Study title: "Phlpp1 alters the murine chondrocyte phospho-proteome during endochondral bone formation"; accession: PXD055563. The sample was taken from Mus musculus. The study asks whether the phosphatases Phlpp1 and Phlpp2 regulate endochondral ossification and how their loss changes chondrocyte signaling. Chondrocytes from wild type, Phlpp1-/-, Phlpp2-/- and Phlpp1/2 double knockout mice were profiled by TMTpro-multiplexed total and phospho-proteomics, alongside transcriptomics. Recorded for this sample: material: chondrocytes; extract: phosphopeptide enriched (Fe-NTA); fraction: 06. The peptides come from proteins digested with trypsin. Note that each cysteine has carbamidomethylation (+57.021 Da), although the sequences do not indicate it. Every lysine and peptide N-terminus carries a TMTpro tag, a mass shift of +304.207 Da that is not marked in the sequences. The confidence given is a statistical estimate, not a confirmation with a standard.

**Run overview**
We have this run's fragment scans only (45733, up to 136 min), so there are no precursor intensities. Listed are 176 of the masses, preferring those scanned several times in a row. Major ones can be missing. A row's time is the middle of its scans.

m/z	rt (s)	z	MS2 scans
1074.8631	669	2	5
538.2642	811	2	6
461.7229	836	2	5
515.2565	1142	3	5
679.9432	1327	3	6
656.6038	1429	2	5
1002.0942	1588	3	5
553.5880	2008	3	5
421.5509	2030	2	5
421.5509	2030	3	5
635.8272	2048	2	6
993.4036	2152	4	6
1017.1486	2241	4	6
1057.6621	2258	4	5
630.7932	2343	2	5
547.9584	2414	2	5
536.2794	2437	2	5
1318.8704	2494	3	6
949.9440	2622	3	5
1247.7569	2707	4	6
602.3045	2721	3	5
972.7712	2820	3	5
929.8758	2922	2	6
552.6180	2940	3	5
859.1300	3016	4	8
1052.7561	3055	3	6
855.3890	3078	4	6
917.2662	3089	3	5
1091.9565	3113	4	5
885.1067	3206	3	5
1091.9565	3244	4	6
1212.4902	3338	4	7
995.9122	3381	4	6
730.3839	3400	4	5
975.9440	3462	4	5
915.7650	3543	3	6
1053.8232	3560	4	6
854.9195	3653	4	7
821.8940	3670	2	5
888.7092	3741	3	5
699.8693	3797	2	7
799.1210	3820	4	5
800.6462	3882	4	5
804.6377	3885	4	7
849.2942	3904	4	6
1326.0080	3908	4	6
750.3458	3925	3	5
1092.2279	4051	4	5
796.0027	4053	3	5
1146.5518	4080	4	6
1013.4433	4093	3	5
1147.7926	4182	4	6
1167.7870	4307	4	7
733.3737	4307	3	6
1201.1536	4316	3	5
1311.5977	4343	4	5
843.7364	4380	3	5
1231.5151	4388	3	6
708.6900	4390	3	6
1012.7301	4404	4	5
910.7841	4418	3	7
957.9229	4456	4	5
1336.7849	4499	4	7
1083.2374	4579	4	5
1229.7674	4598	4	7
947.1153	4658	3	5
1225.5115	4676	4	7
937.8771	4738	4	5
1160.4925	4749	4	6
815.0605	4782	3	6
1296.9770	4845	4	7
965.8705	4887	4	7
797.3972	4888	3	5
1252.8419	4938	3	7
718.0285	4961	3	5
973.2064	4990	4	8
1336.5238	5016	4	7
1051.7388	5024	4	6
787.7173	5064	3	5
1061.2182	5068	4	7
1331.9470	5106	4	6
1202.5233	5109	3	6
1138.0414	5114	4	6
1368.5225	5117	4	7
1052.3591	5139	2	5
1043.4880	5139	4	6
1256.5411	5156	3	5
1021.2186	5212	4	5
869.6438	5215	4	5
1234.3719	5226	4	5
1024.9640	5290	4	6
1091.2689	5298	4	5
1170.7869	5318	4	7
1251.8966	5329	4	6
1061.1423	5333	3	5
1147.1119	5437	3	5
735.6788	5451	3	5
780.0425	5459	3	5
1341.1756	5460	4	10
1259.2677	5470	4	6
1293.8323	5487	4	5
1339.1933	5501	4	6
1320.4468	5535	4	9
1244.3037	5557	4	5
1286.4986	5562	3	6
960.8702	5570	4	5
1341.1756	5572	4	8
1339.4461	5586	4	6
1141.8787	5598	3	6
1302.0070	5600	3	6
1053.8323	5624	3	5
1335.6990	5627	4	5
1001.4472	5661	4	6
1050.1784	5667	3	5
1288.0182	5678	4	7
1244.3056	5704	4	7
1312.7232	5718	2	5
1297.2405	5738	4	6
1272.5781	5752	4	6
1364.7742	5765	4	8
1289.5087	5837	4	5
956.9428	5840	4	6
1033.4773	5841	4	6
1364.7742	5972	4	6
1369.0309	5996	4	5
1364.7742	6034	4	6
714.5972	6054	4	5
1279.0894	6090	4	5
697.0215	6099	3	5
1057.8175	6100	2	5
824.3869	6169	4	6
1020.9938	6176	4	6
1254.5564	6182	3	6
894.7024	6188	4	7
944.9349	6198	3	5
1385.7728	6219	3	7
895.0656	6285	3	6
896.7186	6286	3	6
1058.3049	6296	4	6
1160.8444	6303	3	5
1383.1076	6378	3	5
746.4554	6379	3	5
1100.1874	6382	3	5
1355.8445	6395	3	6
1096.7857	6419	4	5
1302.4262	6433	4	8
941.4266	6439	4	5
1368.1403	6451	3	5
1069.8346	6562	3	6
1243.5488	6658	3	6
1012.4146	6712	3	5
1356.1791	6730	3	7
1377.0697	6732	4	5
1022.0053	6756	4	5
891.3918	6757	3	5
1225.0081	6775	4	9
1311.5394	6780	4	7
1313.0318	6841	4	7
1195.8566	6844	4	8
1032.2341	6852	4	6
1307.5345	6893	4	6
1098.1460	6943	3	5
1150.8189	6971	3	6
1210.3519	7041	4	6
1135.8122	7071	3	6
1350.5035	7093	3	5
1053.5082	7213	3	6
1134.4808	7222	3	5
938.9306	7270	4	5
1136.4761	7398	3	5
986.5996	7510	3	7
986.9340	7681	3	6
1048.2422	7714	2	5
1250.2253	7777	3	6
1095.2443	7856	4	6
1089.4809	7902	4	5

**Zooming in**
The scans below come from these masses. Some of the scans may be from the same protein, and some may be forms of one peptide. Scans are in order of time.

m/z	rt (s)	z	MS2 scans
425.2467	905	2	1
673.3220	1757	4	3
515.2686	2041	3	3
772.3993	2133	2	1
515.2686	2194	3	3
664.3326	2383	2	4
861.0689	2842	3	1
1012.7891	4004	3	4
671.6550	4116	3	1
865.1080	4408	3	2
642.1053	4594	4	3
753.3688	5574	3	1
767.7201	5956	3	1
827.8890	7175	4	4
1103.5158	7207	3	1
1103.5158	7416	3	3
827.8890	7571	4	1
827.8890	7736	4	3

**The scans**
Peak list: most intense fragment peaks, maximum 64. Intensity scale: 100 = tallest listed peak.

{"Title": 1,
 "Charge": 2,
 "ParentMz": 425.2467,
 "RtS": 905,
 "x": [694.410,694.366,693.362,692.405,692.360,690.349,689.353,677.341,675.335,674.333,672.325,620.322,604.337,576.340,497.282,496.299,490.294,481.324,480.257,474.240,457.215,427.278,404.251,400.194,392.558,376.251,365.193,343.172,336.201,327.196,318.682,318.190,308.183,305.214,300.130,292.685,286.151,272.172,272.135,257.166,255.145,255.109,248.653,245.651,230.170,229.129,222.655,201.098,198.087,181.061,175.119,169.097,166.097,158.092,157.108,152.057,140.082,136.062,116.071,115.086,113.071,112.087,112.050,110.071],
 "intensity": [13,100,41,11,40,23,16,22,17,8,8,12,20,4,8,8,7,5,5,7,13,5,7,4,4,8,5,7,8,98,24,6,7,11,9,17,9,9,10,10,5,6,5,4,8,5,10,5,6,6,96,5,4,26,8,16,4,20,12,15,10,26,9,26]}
Marked peaks: no assignments
Best hit: no peptide assigned

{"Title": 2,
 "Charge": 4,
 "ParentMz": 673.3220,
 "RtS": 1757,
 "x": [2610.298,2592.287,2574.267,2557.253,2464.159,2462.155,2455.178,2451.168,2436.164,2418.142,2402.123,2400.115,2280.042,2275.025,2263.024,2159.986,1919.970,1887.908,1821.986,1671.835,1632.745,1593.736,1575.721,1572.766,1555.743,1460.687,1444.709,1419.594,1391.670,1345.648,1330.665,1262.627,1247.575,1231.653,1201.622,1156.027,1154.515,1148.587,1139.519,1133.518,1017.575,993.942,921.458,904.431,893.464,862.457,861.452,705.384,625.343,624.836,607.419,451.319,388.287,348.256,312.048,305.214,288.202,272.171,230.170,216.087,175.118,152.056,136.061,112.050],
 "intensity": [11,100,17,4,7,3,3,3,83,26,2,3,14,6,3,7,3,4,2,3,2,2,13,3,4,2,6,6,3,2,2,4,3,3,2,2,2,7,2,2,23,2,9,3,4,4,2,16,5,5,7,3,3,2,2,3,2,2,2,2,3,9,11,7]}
Marked peaks: y1 (451.319), y2 (607.419), y6 (1017.575), b3 (705.384), b5 (921.458), b7 (1148.587), b8 (1262.627), b9 (1391.670), y8-H3PO4 (1201.622), y9-H3PO4 (1330.665), y10-H3PO4 (1444.709), y11-H3PO4 (1572.766), y12-H3PO4 (1671.835), y14-H3PO4 (1887.908), b5-NH3 (904.431), b10-H3PO4 (1460.687), b11-H3PO4 (1575.721), b12-H3PO4 (1632.745), a5 (893.464), intact tag (305.214)
Best hit: REDSEVQNES[+79.9663]DGHTDRK [almost certain, 98%]
From: Protein IWS1 homolog (Iws1, Q8C1D8)

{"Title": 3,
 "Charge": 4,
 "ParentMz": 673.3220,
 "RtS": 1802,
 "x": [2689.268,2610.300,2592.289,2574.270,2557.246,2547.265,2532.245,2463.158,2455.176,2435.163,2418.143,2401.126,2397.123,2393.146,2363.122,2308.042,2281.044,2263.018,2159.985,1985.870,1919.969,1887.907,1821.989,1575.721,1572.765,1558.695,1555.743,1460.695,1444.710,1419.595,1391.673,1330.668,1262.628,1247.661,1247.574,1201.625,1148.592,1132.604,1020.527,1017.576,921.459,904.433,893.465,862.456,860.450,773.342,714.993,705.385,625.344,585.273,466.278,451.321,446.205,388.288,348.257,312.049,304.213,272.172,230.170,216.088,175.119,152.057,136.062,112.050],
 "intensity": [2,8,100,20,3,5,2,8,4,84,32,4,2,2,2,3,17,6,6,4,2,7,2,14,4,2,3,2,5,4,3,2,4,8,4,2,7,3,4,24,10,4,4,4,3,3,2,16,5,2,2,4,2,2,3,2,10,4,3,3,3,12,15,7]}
Same precursor as scan 2. The peaks in common include scan 2's b3, b5, b7, b8, b9, y1 and y6.
Marked peaks: y1 (451.321), y2++ (304.213), y6 (1017.576), y7 (1132.604), b3 (705.385), b5 (921.459), b6 (1020.527), b7 (1148.592), b8 (1262.628), b9 (1391.673), y8-H3PO4 (1201.625), y9-H3PO4 (1330.668), y10-H3PO4 (1444.710), y11-H3PO4 (1572.765), y14-H3PO4 (1887.907), b5-NH3 (904.433), b10-H3PO4 (1460.695), b11-H3PO4 (1575.721), a5 (893.465)
Best hit: REDSEVQNES[+79.9663]DGHTDRK [almost certain, 99%]
From: Protein IWS1 homolog (Iws1, Q8C1D8)

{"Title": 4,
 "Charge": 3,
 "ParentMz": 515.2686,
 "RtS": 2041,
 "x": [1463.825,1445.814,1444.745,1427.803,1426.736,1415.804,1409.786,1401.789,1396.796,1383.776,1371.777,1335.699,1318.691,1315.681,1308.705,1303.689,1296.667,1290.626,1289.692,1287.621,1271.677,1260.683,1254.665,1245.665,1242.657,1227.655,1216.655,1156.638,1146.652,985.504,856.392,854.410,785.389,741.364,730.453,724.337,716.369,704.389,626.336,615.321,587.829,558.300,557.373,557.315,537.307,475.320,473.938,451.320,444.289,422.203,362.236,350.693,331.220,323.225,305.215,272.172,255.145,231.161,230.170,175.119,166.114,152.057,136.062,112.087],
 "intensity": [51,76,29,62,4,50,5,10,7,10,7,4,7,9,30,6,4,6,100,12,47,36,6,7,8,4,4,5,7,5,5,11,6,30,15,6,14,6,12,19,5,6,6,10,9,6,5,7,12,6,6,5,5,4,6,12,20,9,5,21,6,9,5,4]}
Marked peaks: y1 (175.119), y2 (272.172), y5 (558.300), y6 (615.321), y7 (716.369), b1++ (231.161), b3++ (331.220), y2-NH3 (255.145), y8-H3PO4 (785.389), y10-H3PO4 (985.504), b2-NH3 (557.373), b4-H3PO4 (730.453), b8-H3PO4++ (537.307), b9-H3PO4++ (587.829), Imm-R-NH3 (112.087), intact tag (305.215)
Best hit: RLSS[+79.9663]TGGQTPR [highly likely, 95%]
From: Protein IWS1 homolog (Iws1, Q8C1D8)

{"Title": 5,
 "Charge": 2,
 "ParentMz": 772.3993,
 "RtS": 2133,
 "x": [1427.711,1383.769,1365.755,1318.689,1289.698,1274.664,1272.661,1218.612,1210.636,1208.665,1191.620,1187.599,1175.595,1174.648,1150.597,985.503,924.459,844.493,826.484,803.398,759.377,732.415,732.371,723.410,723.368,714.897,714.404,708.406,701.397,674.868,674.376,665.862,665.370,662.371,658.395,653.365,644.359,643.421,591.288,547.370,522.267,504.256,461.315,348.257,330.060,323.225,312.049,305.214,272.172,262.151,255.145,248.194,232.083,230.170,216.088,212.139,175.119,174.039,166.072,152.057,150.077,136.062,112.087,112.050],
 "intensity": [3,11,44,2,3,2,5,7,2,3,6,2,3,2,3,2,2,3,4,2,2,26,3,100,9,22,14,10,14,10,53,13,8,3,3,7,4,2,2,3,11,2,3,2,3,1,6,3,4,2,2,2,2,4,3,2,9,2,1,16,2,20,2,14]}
Marked peaks: y1 (175.119), y2 (272.172), y8 (803.398), b1 (461.315), b7++ (522.267), y2-NH3 (255.145), y10-H3PO4 (985.503), b3-H3PO4 (643.421), b9-H3PO4 (1174.648), p-H3PO4++ (723.410), Imm-R-NH3 (112.087), intact tag (305.214)
Best hit: RLS[+79.9663]STGGQTPR [highly likely, 90%]
From: Protein IWS1 homolog (Iws1, Q8C1D8)

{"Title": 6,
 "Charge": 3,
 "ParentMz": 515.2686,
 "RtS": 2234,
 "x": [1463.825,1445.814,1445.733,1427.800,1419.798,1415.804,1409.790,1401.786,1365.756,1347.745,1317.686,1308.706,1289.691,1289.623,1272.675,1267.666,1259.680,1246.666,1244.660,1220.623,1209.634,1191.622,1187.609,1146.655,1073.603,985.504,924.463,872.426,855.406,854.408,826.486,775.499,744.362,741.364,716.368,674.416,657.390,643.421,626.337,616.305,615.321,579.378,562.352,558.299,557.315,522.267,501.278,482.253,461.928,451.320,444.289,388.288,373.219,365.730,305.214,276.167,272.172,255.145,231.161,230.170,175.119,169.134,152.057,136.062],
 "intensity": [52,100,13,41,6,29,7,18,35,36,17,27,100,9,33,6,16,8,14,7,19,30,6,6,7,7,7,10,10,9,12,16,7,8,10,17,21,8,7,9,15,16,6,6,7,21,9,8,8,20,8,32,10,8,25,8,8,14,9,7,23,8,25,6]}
The same precursor as scan 4, but 3 min later. Shared peaks include that scan's b1++, y1, y2, y5, y6 and y7.
Marked peaks: y1 (175.119), y2 (272.172), y3 (373.219), y4 (501.278), y5 (558.299), y6 (615.321), y7 (716.368), b1++ (231.161), b7++ (522.267), y2-NH3 (255.145), y9-H3PO4 (872.426), y10-H3PO4 (985.504), b3-H2O (643.421), b4-H3PO4++ (365.730), b8-H3PO4 (1073.603), intact tag (305.214)
Best hit: RLSS[+79.9663]TGGQTPR [about even, 55%]; or RLS[+79.9663]STGGQTPR [less likely, 35%]
Too few site-determining ions to place the modification firmly.
From: Protein IWS1 homolog (Iws1, Q8C1D8)

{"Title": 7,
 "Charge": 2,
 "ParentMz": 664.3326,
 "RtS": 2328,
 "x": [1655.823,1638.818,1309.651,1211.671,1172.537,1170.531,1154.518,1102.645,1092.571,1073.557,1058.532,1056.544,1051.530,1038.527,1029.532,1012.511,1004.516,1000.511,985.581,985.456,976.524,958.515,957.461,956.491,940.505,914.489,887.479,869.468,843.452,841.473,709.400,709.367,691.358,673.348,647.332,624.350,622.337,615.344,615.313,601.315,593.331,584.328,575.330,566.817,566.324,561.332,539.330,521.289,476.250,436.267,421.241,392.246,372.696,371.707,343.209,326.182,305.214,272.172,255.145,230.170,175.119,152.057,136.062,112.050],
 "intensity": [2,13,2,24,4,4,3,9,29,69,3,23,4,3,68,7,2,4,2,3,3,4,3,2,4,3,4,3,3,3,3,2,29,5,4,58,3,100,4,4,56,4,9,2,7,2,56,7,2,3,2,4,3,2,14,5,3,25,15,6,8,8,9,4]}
Marked peaks: y1 (175.119), y2 (272.172), y3 (343.209), y5 (539.330), b1 (392.246), b2 (521.289), b3 (622.337), b6 (985.456), y2-NH3 (255.145), y3-NH3 (326.182), y7-H3PO4 (709.400), b4-H3PO4 (691.358), b6-H3PO4 (887.479), b7-H3PO4 (958.515), a6 (957.461), p-H3PO4++ (615.344), intact tag (305.214)
Best hit: SETS[+79.9663]PVAPR [almost certain, 99%]
From: Rap guanine nucleotide exchange factor 2 (Rapgef2, Q8CHG7)

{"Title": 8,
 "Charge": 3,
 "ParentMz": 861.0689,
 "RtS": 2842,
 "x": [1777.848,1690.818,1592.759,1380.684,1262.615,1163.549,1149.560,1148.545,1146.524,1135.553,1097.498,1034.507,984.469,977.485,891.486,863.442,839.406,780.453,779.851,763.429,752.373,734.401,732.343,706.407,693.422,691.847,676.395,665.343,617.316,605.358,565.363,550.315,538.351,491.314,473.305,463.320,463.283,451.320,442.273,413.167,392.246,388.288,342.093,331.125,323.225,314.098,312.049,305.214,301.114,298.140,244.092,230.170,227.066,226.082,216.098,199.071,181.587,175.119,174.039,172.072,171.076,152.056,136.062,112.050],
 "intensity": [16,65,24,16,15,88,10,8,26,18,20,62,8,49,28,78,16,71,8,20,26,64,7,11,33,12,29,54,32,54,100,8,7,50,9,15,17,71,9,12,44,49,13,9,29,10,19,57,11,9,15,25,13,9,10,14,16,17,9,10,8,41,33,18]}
Marked peaks: y1 (451.320), y2 (565.363), y3 (693.422), y4 (780.453), b1 (392.246), b2 (491.314), b3 (605.358), b4 (734.401), b5 (863.442), b6 (977.485), b7 (1034.507), b8 (1163.549), b9 (1262.615), y3-NH3 (676.395), y4-NH3 (763.429), y5-NH3 (891.486), y7-NH3 (1135.553), b2-H2O (473.305), b8-NH3 (1146.524), a2 (463.320), a4 (706.407), NG internal (172.072), QS internal (216.098), NE-H2O internal (226.082), NE internal (244.092), ENG internal (301.114), DQS internal (331.125), intact tag (305.214)
Best hit: SVNEENGEVS[+79.9663]EDQSQNK [almost certain, 99%]
From: Serine/threonine-protein kinase PRP4 homolog (Prp4k, Q61136)

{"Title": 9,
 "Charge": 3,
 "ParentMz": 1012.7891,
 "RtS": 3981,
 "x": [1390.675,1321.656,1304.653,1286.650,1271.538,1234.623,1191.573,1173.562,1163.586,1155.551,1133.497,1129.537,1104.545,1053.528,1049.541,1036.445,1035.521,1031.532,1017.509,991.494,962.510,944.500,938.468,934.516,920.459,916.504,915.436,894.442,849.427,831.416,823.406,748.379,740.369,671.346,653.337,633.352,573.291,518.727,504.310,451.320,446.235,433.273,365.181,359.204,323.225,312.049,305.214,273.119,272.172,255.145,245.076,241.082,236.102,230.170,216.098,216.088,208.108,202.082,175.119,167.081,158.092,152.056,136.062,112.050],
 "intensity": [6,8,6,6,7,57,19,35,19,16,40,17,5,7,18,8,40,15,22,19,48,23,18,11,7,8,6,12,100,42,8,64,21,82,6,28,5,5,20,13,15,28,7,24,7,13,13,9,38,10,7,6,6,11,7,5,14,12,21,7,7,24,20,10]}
Marked peaks: y1 (175.119), y2 (272.172), y3 (359.204), y4 (446.235), y6 (671.346), y9 (1036.445), y9++ (518.727), y10 (1133.497), b1 (433.273), b2 (504.310), b3 (633.352), b4 (748.379), b5 (849.427), b6 (962.510), b7 (1049.541), b8 (1163.586), b9 (1234.623), b10 (1321.656), y1-NH3 (158.092), y2-NH3 (255.145), y6-H2O (653.337), y7-H3PO4 (740.369), y9-H3PO4 (938.468), y10-H3PO4 (1035.521), b5-H2O (831.416), b6-H2O (944.500), b7-H2O (1031.532), b11-H2O (1390.675), a6 (934.516), SN internal (202.082), SQ internal (216.098), ED internal (245.076), SNA internal (273.119), intact tag (305.214)
Best hit: QAEDTISNASSQLSS[+79.9663]PPTS[+79.9663]PQSSPR [highly likely, 85%]; or QAEDTISNASSQLS[+79.9663]SPPTS[+79.9663]PQSSPR [less likely, 10%]
Too few site-determining ions to place the modification firmly.
From: Rap guanine nucleotide exchange factor 2 (Rapgef2, Q8CHG7)

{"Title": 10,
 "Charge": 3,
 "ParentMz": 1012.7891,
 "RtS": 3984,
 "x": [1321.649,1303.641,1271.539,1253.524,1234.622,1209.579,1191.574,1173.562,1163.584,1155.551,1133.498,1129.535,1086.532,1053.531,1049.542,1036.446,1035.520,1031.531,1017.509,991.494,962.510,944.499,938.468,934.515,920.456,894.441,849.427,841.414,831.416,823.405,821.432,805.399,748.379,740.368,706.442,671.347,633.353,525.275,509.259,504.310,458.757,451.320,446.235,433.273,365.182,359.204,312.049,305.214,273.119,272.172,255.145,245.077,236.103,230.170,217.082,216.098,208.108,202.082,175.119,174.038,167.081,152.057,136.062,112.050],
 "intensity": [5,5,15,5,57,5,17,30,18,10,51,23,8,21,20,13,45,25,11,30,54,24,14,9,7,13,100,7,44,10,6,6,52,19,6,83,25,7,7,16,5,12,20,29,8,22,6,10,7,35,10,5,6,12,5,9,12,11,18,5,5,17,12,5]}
The same precursor as scan 9 and at about the same time. The peaks in common include scan 9's b10, y1, y2, y3, y4, y6, y9 and y10.
Marked peaks: y1 (175.119), y2 (272.172), y3 (359.204), y4 (446.235), y6 (671.347), y9 (1036.446), y10 (1133.498), b1 (433.273), b2 (504.310), b3 (633.353), b4 (748.379), b5 (849.427), b6 (962.510), b7 (1049.542), b8 (1163.584), b9 (1234.622), b10 (1321.649), y2-NH3 (255.145), y7-H3PO4 (740.368), y8-H3PO4 (841.414), y9-H3PO4 (938.468), y10-H3PO4 (1035.520), b5-H2O (831.416), b6-H2O (944.499), b7-H2O (1031.531), b10-H2O (1303.641), a5 (821.432), a6 (934.515), SN internal (202.082), SQ internal (216.098), DT internal (217.082), ED internal (245.077), SNA internal (273.119), intact tag (305.214)
Best hit: QAEDTISNASSQLSS[+79.9663]PPTS[+79.9663]PQSSPR [more likely than not, 70%]; or QAEDTISNASS[+79.9663]QLSSPPTS[+79.9663]PQSSPR [less likely, 20%]; or QAEDTISNASSQLS[+79.9663]SPPTS[+79.9663]PQSSPR [less likely, 5%]
Too few site-determining ions to place the modification firmly.
From: Rap guanine nucleotide exchange factor 2 (Rapgef2, Q8CHG7)

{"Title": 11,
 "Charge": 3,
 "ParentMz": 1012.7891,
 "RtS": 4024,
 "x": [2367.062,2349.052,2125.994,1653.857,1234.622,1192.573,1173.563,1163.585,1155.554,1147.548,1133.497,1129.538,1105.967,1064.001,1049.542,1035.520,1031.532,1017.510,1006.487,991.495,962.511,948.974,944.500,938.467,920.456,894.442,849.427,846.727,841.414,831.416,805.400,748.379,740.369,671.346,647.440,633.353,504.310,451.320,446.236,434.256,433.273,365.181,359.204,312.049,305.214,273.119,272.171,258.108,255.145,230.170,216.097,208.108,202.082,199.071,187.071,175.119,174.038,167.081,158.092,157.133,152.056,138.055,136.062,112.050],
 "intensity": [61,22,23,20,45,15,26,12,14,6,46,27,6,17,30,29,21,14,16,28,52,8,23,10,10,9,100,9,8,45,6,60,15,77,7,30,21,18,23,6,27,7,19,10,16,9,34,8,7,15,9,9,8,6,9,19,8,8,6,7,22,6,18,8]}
The same precursor as scan 9. Shared peaks include scan 9's b8, b9, y1, y2, y3, y4, y6 and y10.
Marked peaks: y1 (175.119), y2 (272.171), y3 (359.204), y4 (446.236), y6 (671.346), y10 (1133.497), b1 (433.273), b2 (504.310), b3 (633.353), b4 (748.379), b5 (849.427), b6 (962.511), b7 (1049.542), b8 (1163.585), b9 (1234.622), y1-NH3 (158.092), y2-NH3 (255.145), y7-H3PO4 (740.369), y8-H3PO4 (841.414), y9-H3PO4 (938.467), y10-H3PO4 (1035.520), b5-H2O (831.416), b6-H2O (944.500), b7-H2O (1031.532), SN internal (202.082), SQ internal (216.097), SNA internal (273.119), intact tag (305.214)
Best hit: QAEDTISNASSQLSS[+79.9663]PPTS[+79.9663]PQSSPR [more likely than not, 80%]; or QAEDTISNASSQLS[+79.9663]SPPTS[+79.9663]PQSSPR [less likely, 10%]; or QAEDTISNASS[+79.9663]QLSSPPTS[+79.9663]PQSSPR [less likely, 5%]
Too few site-determining ions to place the modification firmly.
From: Rap guanine nucleotide exchange factor 2 (Rapgef2, Q8CHG7)

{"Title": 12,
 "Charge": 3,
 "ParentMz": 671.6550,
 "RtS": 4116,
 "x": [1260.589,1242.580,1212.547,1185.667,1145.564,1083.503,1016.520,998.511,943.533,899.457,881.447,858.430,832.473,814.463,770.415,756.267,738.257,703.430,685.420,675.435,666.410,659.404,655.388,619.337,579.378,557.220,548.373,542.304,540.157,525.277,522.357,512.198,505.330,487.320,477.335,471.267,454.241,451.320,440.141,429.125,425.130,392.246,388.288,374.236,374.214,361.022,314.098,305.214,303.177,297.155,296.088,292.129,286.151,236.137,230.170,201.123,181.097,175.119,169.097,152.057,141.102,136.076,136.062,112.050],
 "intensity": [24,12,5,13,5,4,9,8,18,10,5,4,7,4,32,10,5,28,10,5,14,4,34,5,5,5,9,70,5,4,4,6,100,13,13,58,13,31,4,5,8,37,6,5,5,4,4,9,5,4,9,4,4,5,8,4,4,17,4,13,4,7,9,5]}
Marked peaks: y1 (175.119), y2 (303.177), y3 (374.214), y4 (471.267), y4++ (236.137), y5 (542.304), y6 (655.388), y7 (770.415), y8 (899.457), b1 (392.246), b2 (505.330), b4 (703.430), b5 (832.473), y2-NH3 (286.151), y4-NH3 (454.241), y5-NH3 (525.277), y8-H2O (881.447), y10-H3PO4 (1083.503), y11-H3PO4 (1212.547), b2-H2O (487.320), b4-H2O (685.420), b5-H2O (814.463), b7-H3PO4 (1016.520), b8-H3PO4 (1145.564), b9-H3PO4 (1260.589), a2 (477.335), a4 (675.435), AP-CO internal (141.102), AP internal (169.097), PAQ internal (297.155), intact tag (305.214)
Best hit: SLPTES[+79.9663]DEDIAPAQR [almost certain, 99%]
From: AP-3 complex subunit delta-1 (Ap3d1, O54774)

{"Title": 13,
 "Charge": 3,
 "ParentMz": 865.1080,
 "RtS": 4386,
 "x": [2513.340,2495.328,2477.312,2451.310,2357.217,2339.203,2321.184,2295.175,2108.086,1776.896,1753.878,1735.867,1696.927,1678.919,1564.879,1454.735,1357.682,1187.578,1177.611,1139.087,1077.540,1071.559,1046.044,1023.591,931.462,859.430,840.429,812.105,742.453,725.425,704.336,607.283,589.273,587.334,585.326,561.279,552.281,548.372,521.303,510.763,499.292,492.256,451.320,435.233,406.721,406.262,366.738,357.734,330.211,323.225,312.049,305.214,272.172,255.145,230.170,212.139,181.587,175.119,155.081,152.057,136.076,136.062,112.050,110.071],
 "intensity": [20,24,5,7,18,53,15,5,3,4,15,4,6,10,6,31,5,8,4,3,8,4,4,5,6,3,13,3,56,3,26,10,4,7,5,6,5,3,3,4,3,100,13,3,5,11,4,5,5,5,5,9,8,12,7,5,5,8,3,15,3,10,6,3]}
Marked peaks: y1 (175.119), y2 (272.172), y3 (435.233), y4 (492.256), y5 (607.283), y6 (704.336), y8 (931.462), y11 (1187.578), y13 (1357.682), y14 (1454.735), y17 (1753.878), b1 (406.262), b3++ (330.211), b4 (840.429), b14 (1776.896), y2-NH3 (255.145), y17-H2O (1735.867), b4-H3PO4 (742.453), b6-H2O++ (510.763), b7-H3PO4++ (521.303), b13-H3PO4 (1564.879), b14-H3PO4 (1678.919), p-NH3+++ (859.430), PG internal (155.081), Imm-Y (136.076), intact tag (305.214)
Best hit: TPRT[+79.9663]PTTPGLGAQNLPN[+0.9840]GYPR [highly likely, 90%]
From: Fibroblast growth factor receptor substrate 2 (Frs2, Q8C180)

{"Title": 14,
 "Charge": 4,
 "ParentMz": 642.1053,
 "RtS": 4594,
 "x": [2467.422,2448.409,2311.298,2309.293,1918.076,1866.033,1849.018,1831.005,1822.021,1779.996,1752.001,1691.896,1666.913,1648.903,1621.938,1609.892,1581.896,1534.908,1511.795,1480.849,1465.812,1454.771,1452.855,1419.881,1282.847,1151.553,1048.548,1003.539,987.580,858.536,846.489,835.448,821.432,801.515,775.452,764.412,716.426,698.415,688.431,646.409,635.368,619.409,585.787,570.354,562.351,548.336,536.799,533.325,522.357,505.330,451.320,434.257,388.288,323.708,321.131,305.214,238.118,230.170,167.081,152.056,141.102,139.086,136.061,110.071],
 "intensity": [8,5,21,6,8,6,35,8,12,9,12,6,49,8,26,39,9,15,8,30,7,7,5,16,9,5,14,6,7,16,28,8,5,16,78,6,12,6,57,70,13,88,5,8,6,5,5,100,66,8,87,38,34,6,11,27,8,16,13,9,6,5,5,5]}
Marked peaks: y1 (451.320), y2 (522.357), y3 (619.409), b1 (434.257), b2 (533.325), b3 (646.409), b4 (775.452), b5 (846.489), b7 (1048.548), b8 (1480.849), b9 (1609.892), b10 (1666.913), b11 (1779.996), y4-H3PO4 (688.431), y5-H3PO4 (801.515), y6-H3PO4 (858.536), y7-H3PO4 (987.580), y8-H3PO4 (1419.881), y9-H3PO4 (1534.908), y10-H3PO4 (1621.938), y12-H3PO4 (1822.021), b10-H2O (1648.903), b12-H3PO4 (1849.018), a2 (505.330), a8 (1452.855), a9 (1581.896), a11 (1752.001), DK internal (548.336), KE internal (562.351), SDK internal (635.368), SDKE internal (764.412), intact tag (305.214)
Best hit: EVIEASDKEGLS[+79.9663]PAK [almost certain, 99%]
From: Serine/threonine-protein kinase PRP4 homolog (Prp4k, Q61136)

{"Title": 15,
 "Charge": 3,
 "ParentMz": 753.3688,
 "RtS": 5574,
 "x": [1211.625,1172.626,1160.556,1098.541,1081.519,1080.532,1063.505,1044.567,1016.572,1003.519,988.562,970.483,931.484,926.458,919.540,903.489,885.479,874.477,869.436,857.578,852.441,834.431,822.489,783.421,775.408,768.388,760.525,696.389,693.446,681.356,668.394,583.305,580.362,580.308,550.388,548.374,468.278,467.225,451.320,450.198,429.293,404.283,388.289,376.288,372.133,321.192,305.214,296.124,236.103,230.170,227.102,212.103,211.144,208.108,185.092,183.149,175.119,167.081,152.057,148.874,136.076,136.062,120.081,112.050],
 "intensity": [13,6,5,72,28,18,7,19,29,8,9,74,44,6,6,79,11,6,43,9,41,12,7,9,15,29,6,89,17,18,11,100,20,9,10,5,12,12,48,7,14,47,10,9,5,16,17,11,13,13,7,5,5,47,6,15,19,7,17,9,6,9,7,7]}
Marked peaks: y1 (175.119), y3 (467.225), y4 (580.308), y5 (681.356), y6 (768.388), y7 (869.436), y8 (970.483), y9 (1098.541), y10 (1211.625), b1 (468.278), b2 (583.305), b3 (696.389), b4 (783.421), b7 (1160.556), y3-NH3 (450.198), y9-H2O (1080.532), y9-NH3 (1081.519), b5-H3PO4 (852.441), a3 (668.394), PI-CO internal (183.149), PI internal (211.144), Imm-Y (136.076), intact tag (305.214)
Best hit: YDLSS[+79.9663]PIQTTSTLYER [almost certain, 98%]
From: Transmembrane protein 214 (Tmem214, Q8BM55)

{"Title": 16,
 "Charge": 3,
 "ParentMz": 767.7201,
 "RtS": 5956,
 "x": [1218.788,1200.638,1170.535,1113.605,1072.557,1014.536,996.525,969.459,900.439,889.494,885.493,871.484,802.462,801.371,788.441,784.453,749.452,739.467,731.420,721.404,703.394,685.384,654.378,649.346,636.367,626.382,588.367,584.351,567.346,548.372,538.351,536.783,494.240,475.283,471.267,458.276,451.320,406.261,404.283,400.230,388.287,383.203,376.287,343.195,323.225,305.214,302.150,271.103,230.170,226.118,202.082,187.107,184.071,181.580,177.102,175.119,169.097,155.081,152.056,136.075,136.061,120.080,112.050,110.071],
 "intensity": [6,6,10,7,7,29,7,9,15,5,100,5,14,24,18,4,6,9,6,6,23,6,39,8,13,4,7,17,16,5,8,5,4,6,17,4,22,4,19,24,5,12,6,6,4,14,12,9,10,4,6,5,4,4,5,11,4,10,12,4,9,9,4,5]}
Marked peaks: y1 (175.119), y4 (400.230), y5 (471.267), y6 (584.351), y7 (731.420), y8 (788.441), y9 (885.493), y10 (1014.536), y11 (1113.605), y12 (1200.638), b1 (406.261), b4 (801.371), b5 (900.439), y4-NH3 (383.203), y10-H2O (996.525), b2-H3PO4 (475.283), b3-H3PO4 (588.367), b4-H3PO4 (703.394), b5-H3PO4 (802.462), b6-H3PO4 (889.494), b6-H2O (969.459), b8-H2O (1170.535), PG internal (155.081), AP internal (169.097), SN-H2O internal (184.071), VS internal (187.107), SN internal (202.082), APG internal (226.118), PGF internal (302.150), Imm-F (120.080), intact tag (305.214)
Best hit: TS[+79.9663]LDVSNSVEPGFLAPGAR [almost certain, 98%]
From: Neuron navigator 1 (Nav1, A0A589P973)

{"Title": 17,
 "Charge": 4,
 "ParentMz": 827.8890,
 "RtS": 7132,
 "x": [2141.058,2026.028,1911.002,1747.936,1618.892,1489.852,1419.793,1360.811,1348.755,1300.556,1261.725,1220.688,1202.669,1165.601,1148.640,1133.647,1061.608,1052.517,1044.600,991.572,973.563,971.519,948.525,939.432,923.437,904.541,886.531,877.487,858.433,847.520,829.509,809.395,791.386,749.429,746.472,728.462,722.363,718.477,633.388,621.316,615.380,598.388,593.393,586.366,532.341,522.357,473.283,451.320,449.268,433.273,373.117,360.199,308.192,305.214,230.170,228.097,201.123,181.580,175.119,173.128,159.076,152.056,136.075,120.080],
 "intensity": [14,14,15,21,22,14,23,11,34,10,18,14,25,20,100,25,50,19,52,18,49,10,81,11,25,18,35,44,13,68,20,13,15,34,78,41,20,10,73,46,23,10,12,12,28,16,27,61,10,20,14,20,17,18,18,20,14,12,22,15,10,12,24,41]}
Marked peaks: y1 (451.320), b2 (449.268), b4 (621.316), b5 (722.363), b6 (809.395), b7 (923.437), b10 (1300.556), y9-H3PO4 (1360.811), y10-H3PO4 (1489.852), y11-H3PO4 (1618.892), y12-H3PO4 (1747.936), y13-H3PO4 (1911.002), y14-H3PO4 (2026.028), y15-H3PO4 (2141.058), b6-H2O (791.386), Imm-F (120.080), Imm-Y (136.075), intact tag (305.214)
Best hit: GSGDTSNFDDYEEEEIRVSIT[+79.9663]EK [about even, 50%]; or GSGDTSNFDDYEEEEIRVS[+79.9663]ITEK [about even, 45%]
Too few site-determining ions to place the modification firmly.
From: cAMP-dependent protein kinase catalytic subunit beta (Prkacb, P68181)

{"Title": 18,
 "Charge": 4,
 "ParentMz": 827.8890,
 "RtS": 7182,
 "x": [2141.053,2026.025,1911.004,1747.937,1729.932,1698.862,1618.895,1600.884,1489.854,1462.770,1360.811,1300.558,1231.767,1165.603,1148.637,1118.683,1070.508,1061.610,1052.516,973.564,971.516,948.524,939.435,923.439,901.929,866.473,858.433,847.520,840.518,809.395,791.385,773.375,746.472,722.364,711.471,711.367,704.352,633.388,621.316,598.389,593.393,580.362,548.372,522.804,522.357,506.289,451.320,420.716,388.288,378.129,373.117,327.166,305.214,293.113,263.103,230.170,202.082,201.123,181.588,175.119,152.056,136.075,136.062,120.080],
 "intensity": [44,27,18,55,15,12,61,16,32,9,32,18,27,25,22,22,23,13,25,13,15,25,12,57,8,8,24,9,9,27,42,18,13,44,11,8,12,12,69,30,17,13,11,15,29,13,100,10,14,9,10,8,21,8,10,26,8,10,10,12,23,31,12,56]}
Marked peaks: y1 (451.320), y2 (580.362), b3 (506.289), b4 (621.316), b5 (722.364), b6 (809.395), b7 (923.439), b8 (1070.508), b10 (1300.558), y7-H3PO4 (1118.683), y8-H3PO4 (1231.767), y9-H3PO4 (1360.811), y10-H3PO4 (1489.854), y11-H3PO4 (1618.895), y11-H2O (1698.862), y12-H3PO4 (1747.937), y13-H3PO4 (1911.004), y14-H3PO4 (2026.025), y15-H3PO4 (2141.053), b5-H2O (704.352), b6-H2O (791.385), SI internal (201.123), SN internal (202.082), FD internal (263.103), YE internal (293.113), FDD internal (378.129), Imm-F (120.080), Imm-Y (136.075), intact tag (305.214)
Best hit: GSGDTSNFDDYEEEEIRVSIT[+79.9663]EK [about even, 55%]; or GSGDTSNFDDYEEEEIRVS[+79.9663]ITEK [about even, 45%]
Too few site-determining ions to place the modification firmly.
From: cAMP-dependent protein kinase catalytic subunit beta (Prkacb, P68181)

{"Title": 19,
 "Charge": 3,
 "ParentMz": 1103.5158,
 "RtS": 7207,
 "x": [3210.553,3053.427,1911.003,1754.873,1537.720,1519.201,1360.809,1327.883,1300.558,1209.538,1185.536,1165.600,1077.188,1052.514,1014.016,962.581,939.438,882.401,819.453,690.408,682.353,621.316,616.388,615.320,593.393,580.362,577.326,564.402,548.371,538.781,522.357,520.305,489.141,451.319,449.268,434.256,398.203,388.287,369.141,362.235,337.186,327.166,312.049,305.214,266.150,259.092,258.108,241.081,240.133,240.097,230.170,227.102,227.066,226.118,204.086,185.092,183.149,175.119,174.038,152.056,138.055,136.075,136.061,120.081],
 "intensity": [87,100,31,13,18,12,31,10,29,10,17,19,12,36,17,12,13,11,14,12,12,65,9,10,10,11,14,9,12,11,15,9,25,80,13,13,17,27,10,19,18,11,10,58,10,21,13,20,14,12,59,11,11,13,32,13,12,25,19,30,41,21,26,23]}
Marked peaks: y1 (451.319), y2 (580.362), b1 (362.235), b2 (449.268), b4 (621.316), b9 (1185.536), b10 (1300.558), y6-H3PO4 (962.581), y8-H3PO4++ (616.388), y9-H3PO4 (1360.809), y13-H3PO4 (1911.003), Imm-F (120.081), Imm-Y (136.075), intact tag (305.214)
Best hit: GSGDTSNFDDYEEEEIRVS[+79.9663]ITEK [about even, 50%]; or GSGDTSNFDDYEEEEIRVSIT[+79.9663]EK [about even, 40%]
Too few site-determining ions to place the modification firmly.
From: cAMP-dependent protein kinase catalytic subunit beta (Prkacb, P68181)

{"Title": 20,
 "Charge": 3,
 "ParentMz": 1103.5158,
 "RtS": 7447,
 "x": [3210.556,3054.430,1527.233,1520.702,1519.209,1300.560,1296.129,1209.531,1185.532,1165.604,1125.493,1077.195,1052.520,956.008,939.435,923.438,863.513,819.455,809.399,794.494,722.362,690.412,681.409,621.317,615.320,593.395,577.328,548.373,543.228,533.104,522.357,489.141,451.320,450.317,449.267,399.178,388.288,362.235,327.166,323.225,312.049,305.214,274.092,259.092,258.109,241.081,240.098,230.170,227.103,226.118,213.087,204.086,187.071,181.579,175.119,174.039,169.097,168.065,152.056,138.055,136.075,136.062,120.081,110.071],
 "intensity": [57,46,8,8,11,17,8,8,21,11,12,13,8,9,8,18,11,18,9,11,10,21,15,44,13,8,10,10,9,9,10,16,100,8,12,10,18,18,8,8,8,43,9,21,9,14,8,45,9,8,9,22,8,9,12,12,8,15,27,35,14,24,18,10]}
Marked peaks: y1 (451.320), y3 (681.409), y4 (794.494), b1 (362.235), b2 (449.267), b4 (621.317), b5 (722.362), b6 (809.399), b7 (923.438), b9 (1185.532), b10 (1300.560), y5-H3PO4 (863.513), y13-H3PO4++ (956.008), Imm-F (120.081), Imm-Y (136.075), intact tag (305.214)
Best hit: GSGDTSNFDDYEEEEIRVS[+79.9663]ITEK [almost certain, 98%]
From: cAMP-dependent protein kinase catalytic subunit beta (Prkacb, P68181)

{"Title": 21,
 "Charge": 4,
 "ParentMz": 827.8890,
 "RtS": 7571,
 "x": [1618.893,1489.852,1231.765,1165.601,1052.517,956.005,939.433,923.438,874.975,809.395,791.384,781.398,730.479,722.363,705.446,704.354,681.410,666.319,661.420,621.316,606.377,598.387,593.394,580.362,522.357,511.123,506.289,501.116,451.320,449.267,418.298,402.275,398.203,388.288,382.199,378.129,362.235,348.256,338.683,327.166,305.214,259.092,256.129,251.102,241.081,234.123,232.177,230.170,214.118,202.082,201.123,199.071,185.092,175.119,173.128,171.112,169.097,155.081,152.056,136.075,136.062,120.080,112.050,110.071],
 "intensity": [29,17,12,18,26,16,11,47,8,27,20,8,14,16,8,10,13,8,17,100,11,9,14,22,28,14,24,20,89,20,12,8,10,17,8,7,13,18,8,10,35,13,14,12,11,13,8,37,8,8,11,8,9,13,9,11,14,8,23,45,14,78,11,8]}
The same neutral mass as scan 20, in a different charge state, but 2 min later. Recurring here: that scan's b1, b2, b4, b5, b6, b7, y1 and y3.
Marked peaks: y1 (451.320), y2 (580.362), y3 (681.410), b1 (362.235), b2 (449.267), b3 (506.289), b4 (621.316), b5 (722.363), b6 (809.395), b7 (923.438), y8-H3PO4 (1231.765), y10-H3PO4 (1489.852), y11-H3PO4 (1618.893), y13-H3PO4++ (956.005), b5-H2O (704.354), b6-H2O (791.384), a6 (781.398), SN internal (202.082), EE-H2O internal (241.081), EE internal (259.092), FDD internal (378.129), Imm-F (120.080), Imm-Y (136.075), intact tag (305.214)
Best hit: GSGDTSNFDDYEEEEIRVS[+79.9663]ITEK [almost certain, 98%]
From: cAMP-dependent protein kinase catalytic subunit beta (Prkacb, P68181)

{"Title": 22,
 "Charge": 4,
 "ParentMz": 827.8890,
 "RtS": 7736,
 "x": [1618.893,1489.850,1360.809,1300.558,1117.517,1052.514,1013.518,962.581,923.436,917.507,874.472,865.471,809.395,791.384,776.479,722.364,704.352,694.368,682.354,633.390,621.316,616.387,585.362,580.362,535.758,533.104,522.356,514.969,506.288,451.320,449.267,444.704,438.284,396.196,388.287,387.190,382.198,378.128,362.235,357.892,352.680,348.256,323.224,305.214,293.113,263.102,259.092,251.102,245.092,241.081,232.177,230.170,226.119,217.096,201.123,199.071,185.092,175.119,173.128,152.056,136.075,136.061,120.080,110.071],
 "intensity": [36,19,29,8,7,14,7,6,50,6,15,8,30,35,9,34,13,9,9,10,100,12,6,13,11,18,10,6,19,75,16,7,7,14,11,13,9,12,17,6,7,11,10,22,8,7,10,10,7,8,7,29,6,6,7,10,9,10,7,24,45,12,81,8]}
The same precursor as scan 21, but 3 min later. Shared peaks include scan 21's b2, b3, b4, b5, b6, b7, y1 and y2.
Marked peaks: y1 (451.320), y2 (580.362), b1 (362.235), b2 (449.267), b3 (506.288), b4 (621.316), b5 (722.364), b6 (809.395), b7 (923.436), b10 (1300.558), y4-H2O (776.479), y6-H3PO4 (962.581), y8-H3PO4++ (616.387), y9-H3PO4 (1360.809), y10-H3PO4 (1489.850), y11-H3PO4 (1618.893), y12-H3PO4++ (874.472), y14-H3PO4++ (1013.518), b5-H2O (704.352), b6-H2O (791.384), a5 (694.368), EE-H2O internal (241.081), EE internal (259.092), FD internal (263.102), YE internal (293.113), FDD internal (378.128), Imm-F (120.080), Imm-Y (136.075), intact tag (305.214)
Best hit: GSGDTSNFDDYEEEEIRVS[+79.9663]ITEK [about even, 55%]; or GSGDTSNFDDYEEEEIRVSIT[+79.9663]EK [about even, 45%]
Too few site-determining ions to place the modification firmly.
From: cAMP-dependent protein kinase catalytic subunit beta (Prkacb, P68181)

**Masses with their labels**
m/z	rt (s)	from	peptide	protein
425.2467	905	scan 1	not assigned	-
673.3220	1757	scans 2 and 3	REDSEVQNES[+79.9663]DGHTDRK	Iws1
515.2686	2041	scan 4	RLSS[+79.9663]TGGQTPR	Iws1
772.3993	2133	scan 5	RLS[+79.9663]STGGQTPR	Iws1
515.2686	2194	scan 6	RLSS[+79.9663]TGGQTPR (site uncertain)	Iws1
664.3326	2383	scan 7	SETS[+79.9663]PVAPR	Rapgef2
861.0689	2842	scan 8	SVNEENGEVS[+79.9663]EDQSQNK	Prp4k
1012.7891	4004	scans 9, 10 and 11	QAEDTISNASSQLSS[+79.9663]PPTS[+79.9663]PQSSPR (site uncertain)	Rapgef2
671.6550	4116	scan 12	SLPTES[+79.9663]DEDIAPAQR	Ap3d1
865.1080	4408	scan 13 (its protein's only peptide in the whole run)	TPRT[+79.9663]PTTPGLGAQNLPN[+0.9840]GYPR	Frs2 (rests on one peptide)
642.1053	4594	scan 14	EVIEASDKEGLS[+79.9663]PAK	Prp4k
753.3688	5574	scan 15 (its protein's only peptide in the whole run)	YDLSS[+79.9663]PIQTTSTLYER	Tmem214 (rests on one peptide)
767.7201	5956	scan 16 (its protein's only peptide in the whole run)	TS[+79.9663]LDVSNSVEPGFLAPGAR	Nav1 (rests on one peptide)
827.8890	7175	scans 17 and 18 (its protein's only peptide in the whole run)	GSGDTSNFDDYEEEEIRVSIT[+79.9663]EK (site uncertain)	Prkacb (rests on one peptide)
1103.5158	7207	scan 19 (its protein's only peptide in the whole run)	GSGDTSNFDDYEEEEIRVS[+79.9663]ITEK (site uncertain)	Prkacb (rests on one peptide)
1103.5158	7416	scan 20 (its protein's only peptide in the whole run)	GSGDTSNFDDYEEEEIRVS[+79.9663]ITEK	Prkacb (rests on one peptide)
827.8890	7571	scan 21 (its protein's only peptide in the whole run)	GSGDTSNFDDYEEEEIRVS[+79.9663]ITEK	Prkacb (rests on one peptide)
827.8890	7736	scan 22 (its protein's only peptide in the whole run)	GSGDTSNFDDYEEEEIRVS[+79.9663]ITEK (site uncertain)	Prkacb (rests on one peptide)

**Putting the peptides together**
- Scans 2, 3, 4, 5 and 6: 2 peptides of Protein IWS1 homolog (Iws1, Q8C1D8). These scans cover residues 286-302 and 664-674 of its 766 residues.
- Scans 7, 9, 10 and 11: 2 peptides of Rap guanine nucleotide exchange factor 2 (Rapgef2, Q8CHG7). These scans cover residues 1019-1027 and 1101-1125 of its 1496 residues.
- Scans 8 and 14: 2 peptides of Serine/threonine-protein kinase PRP4 homolog (Prp4k, Q61136). These scans cover residues 24-40 and 83-97 of its 1007 residues.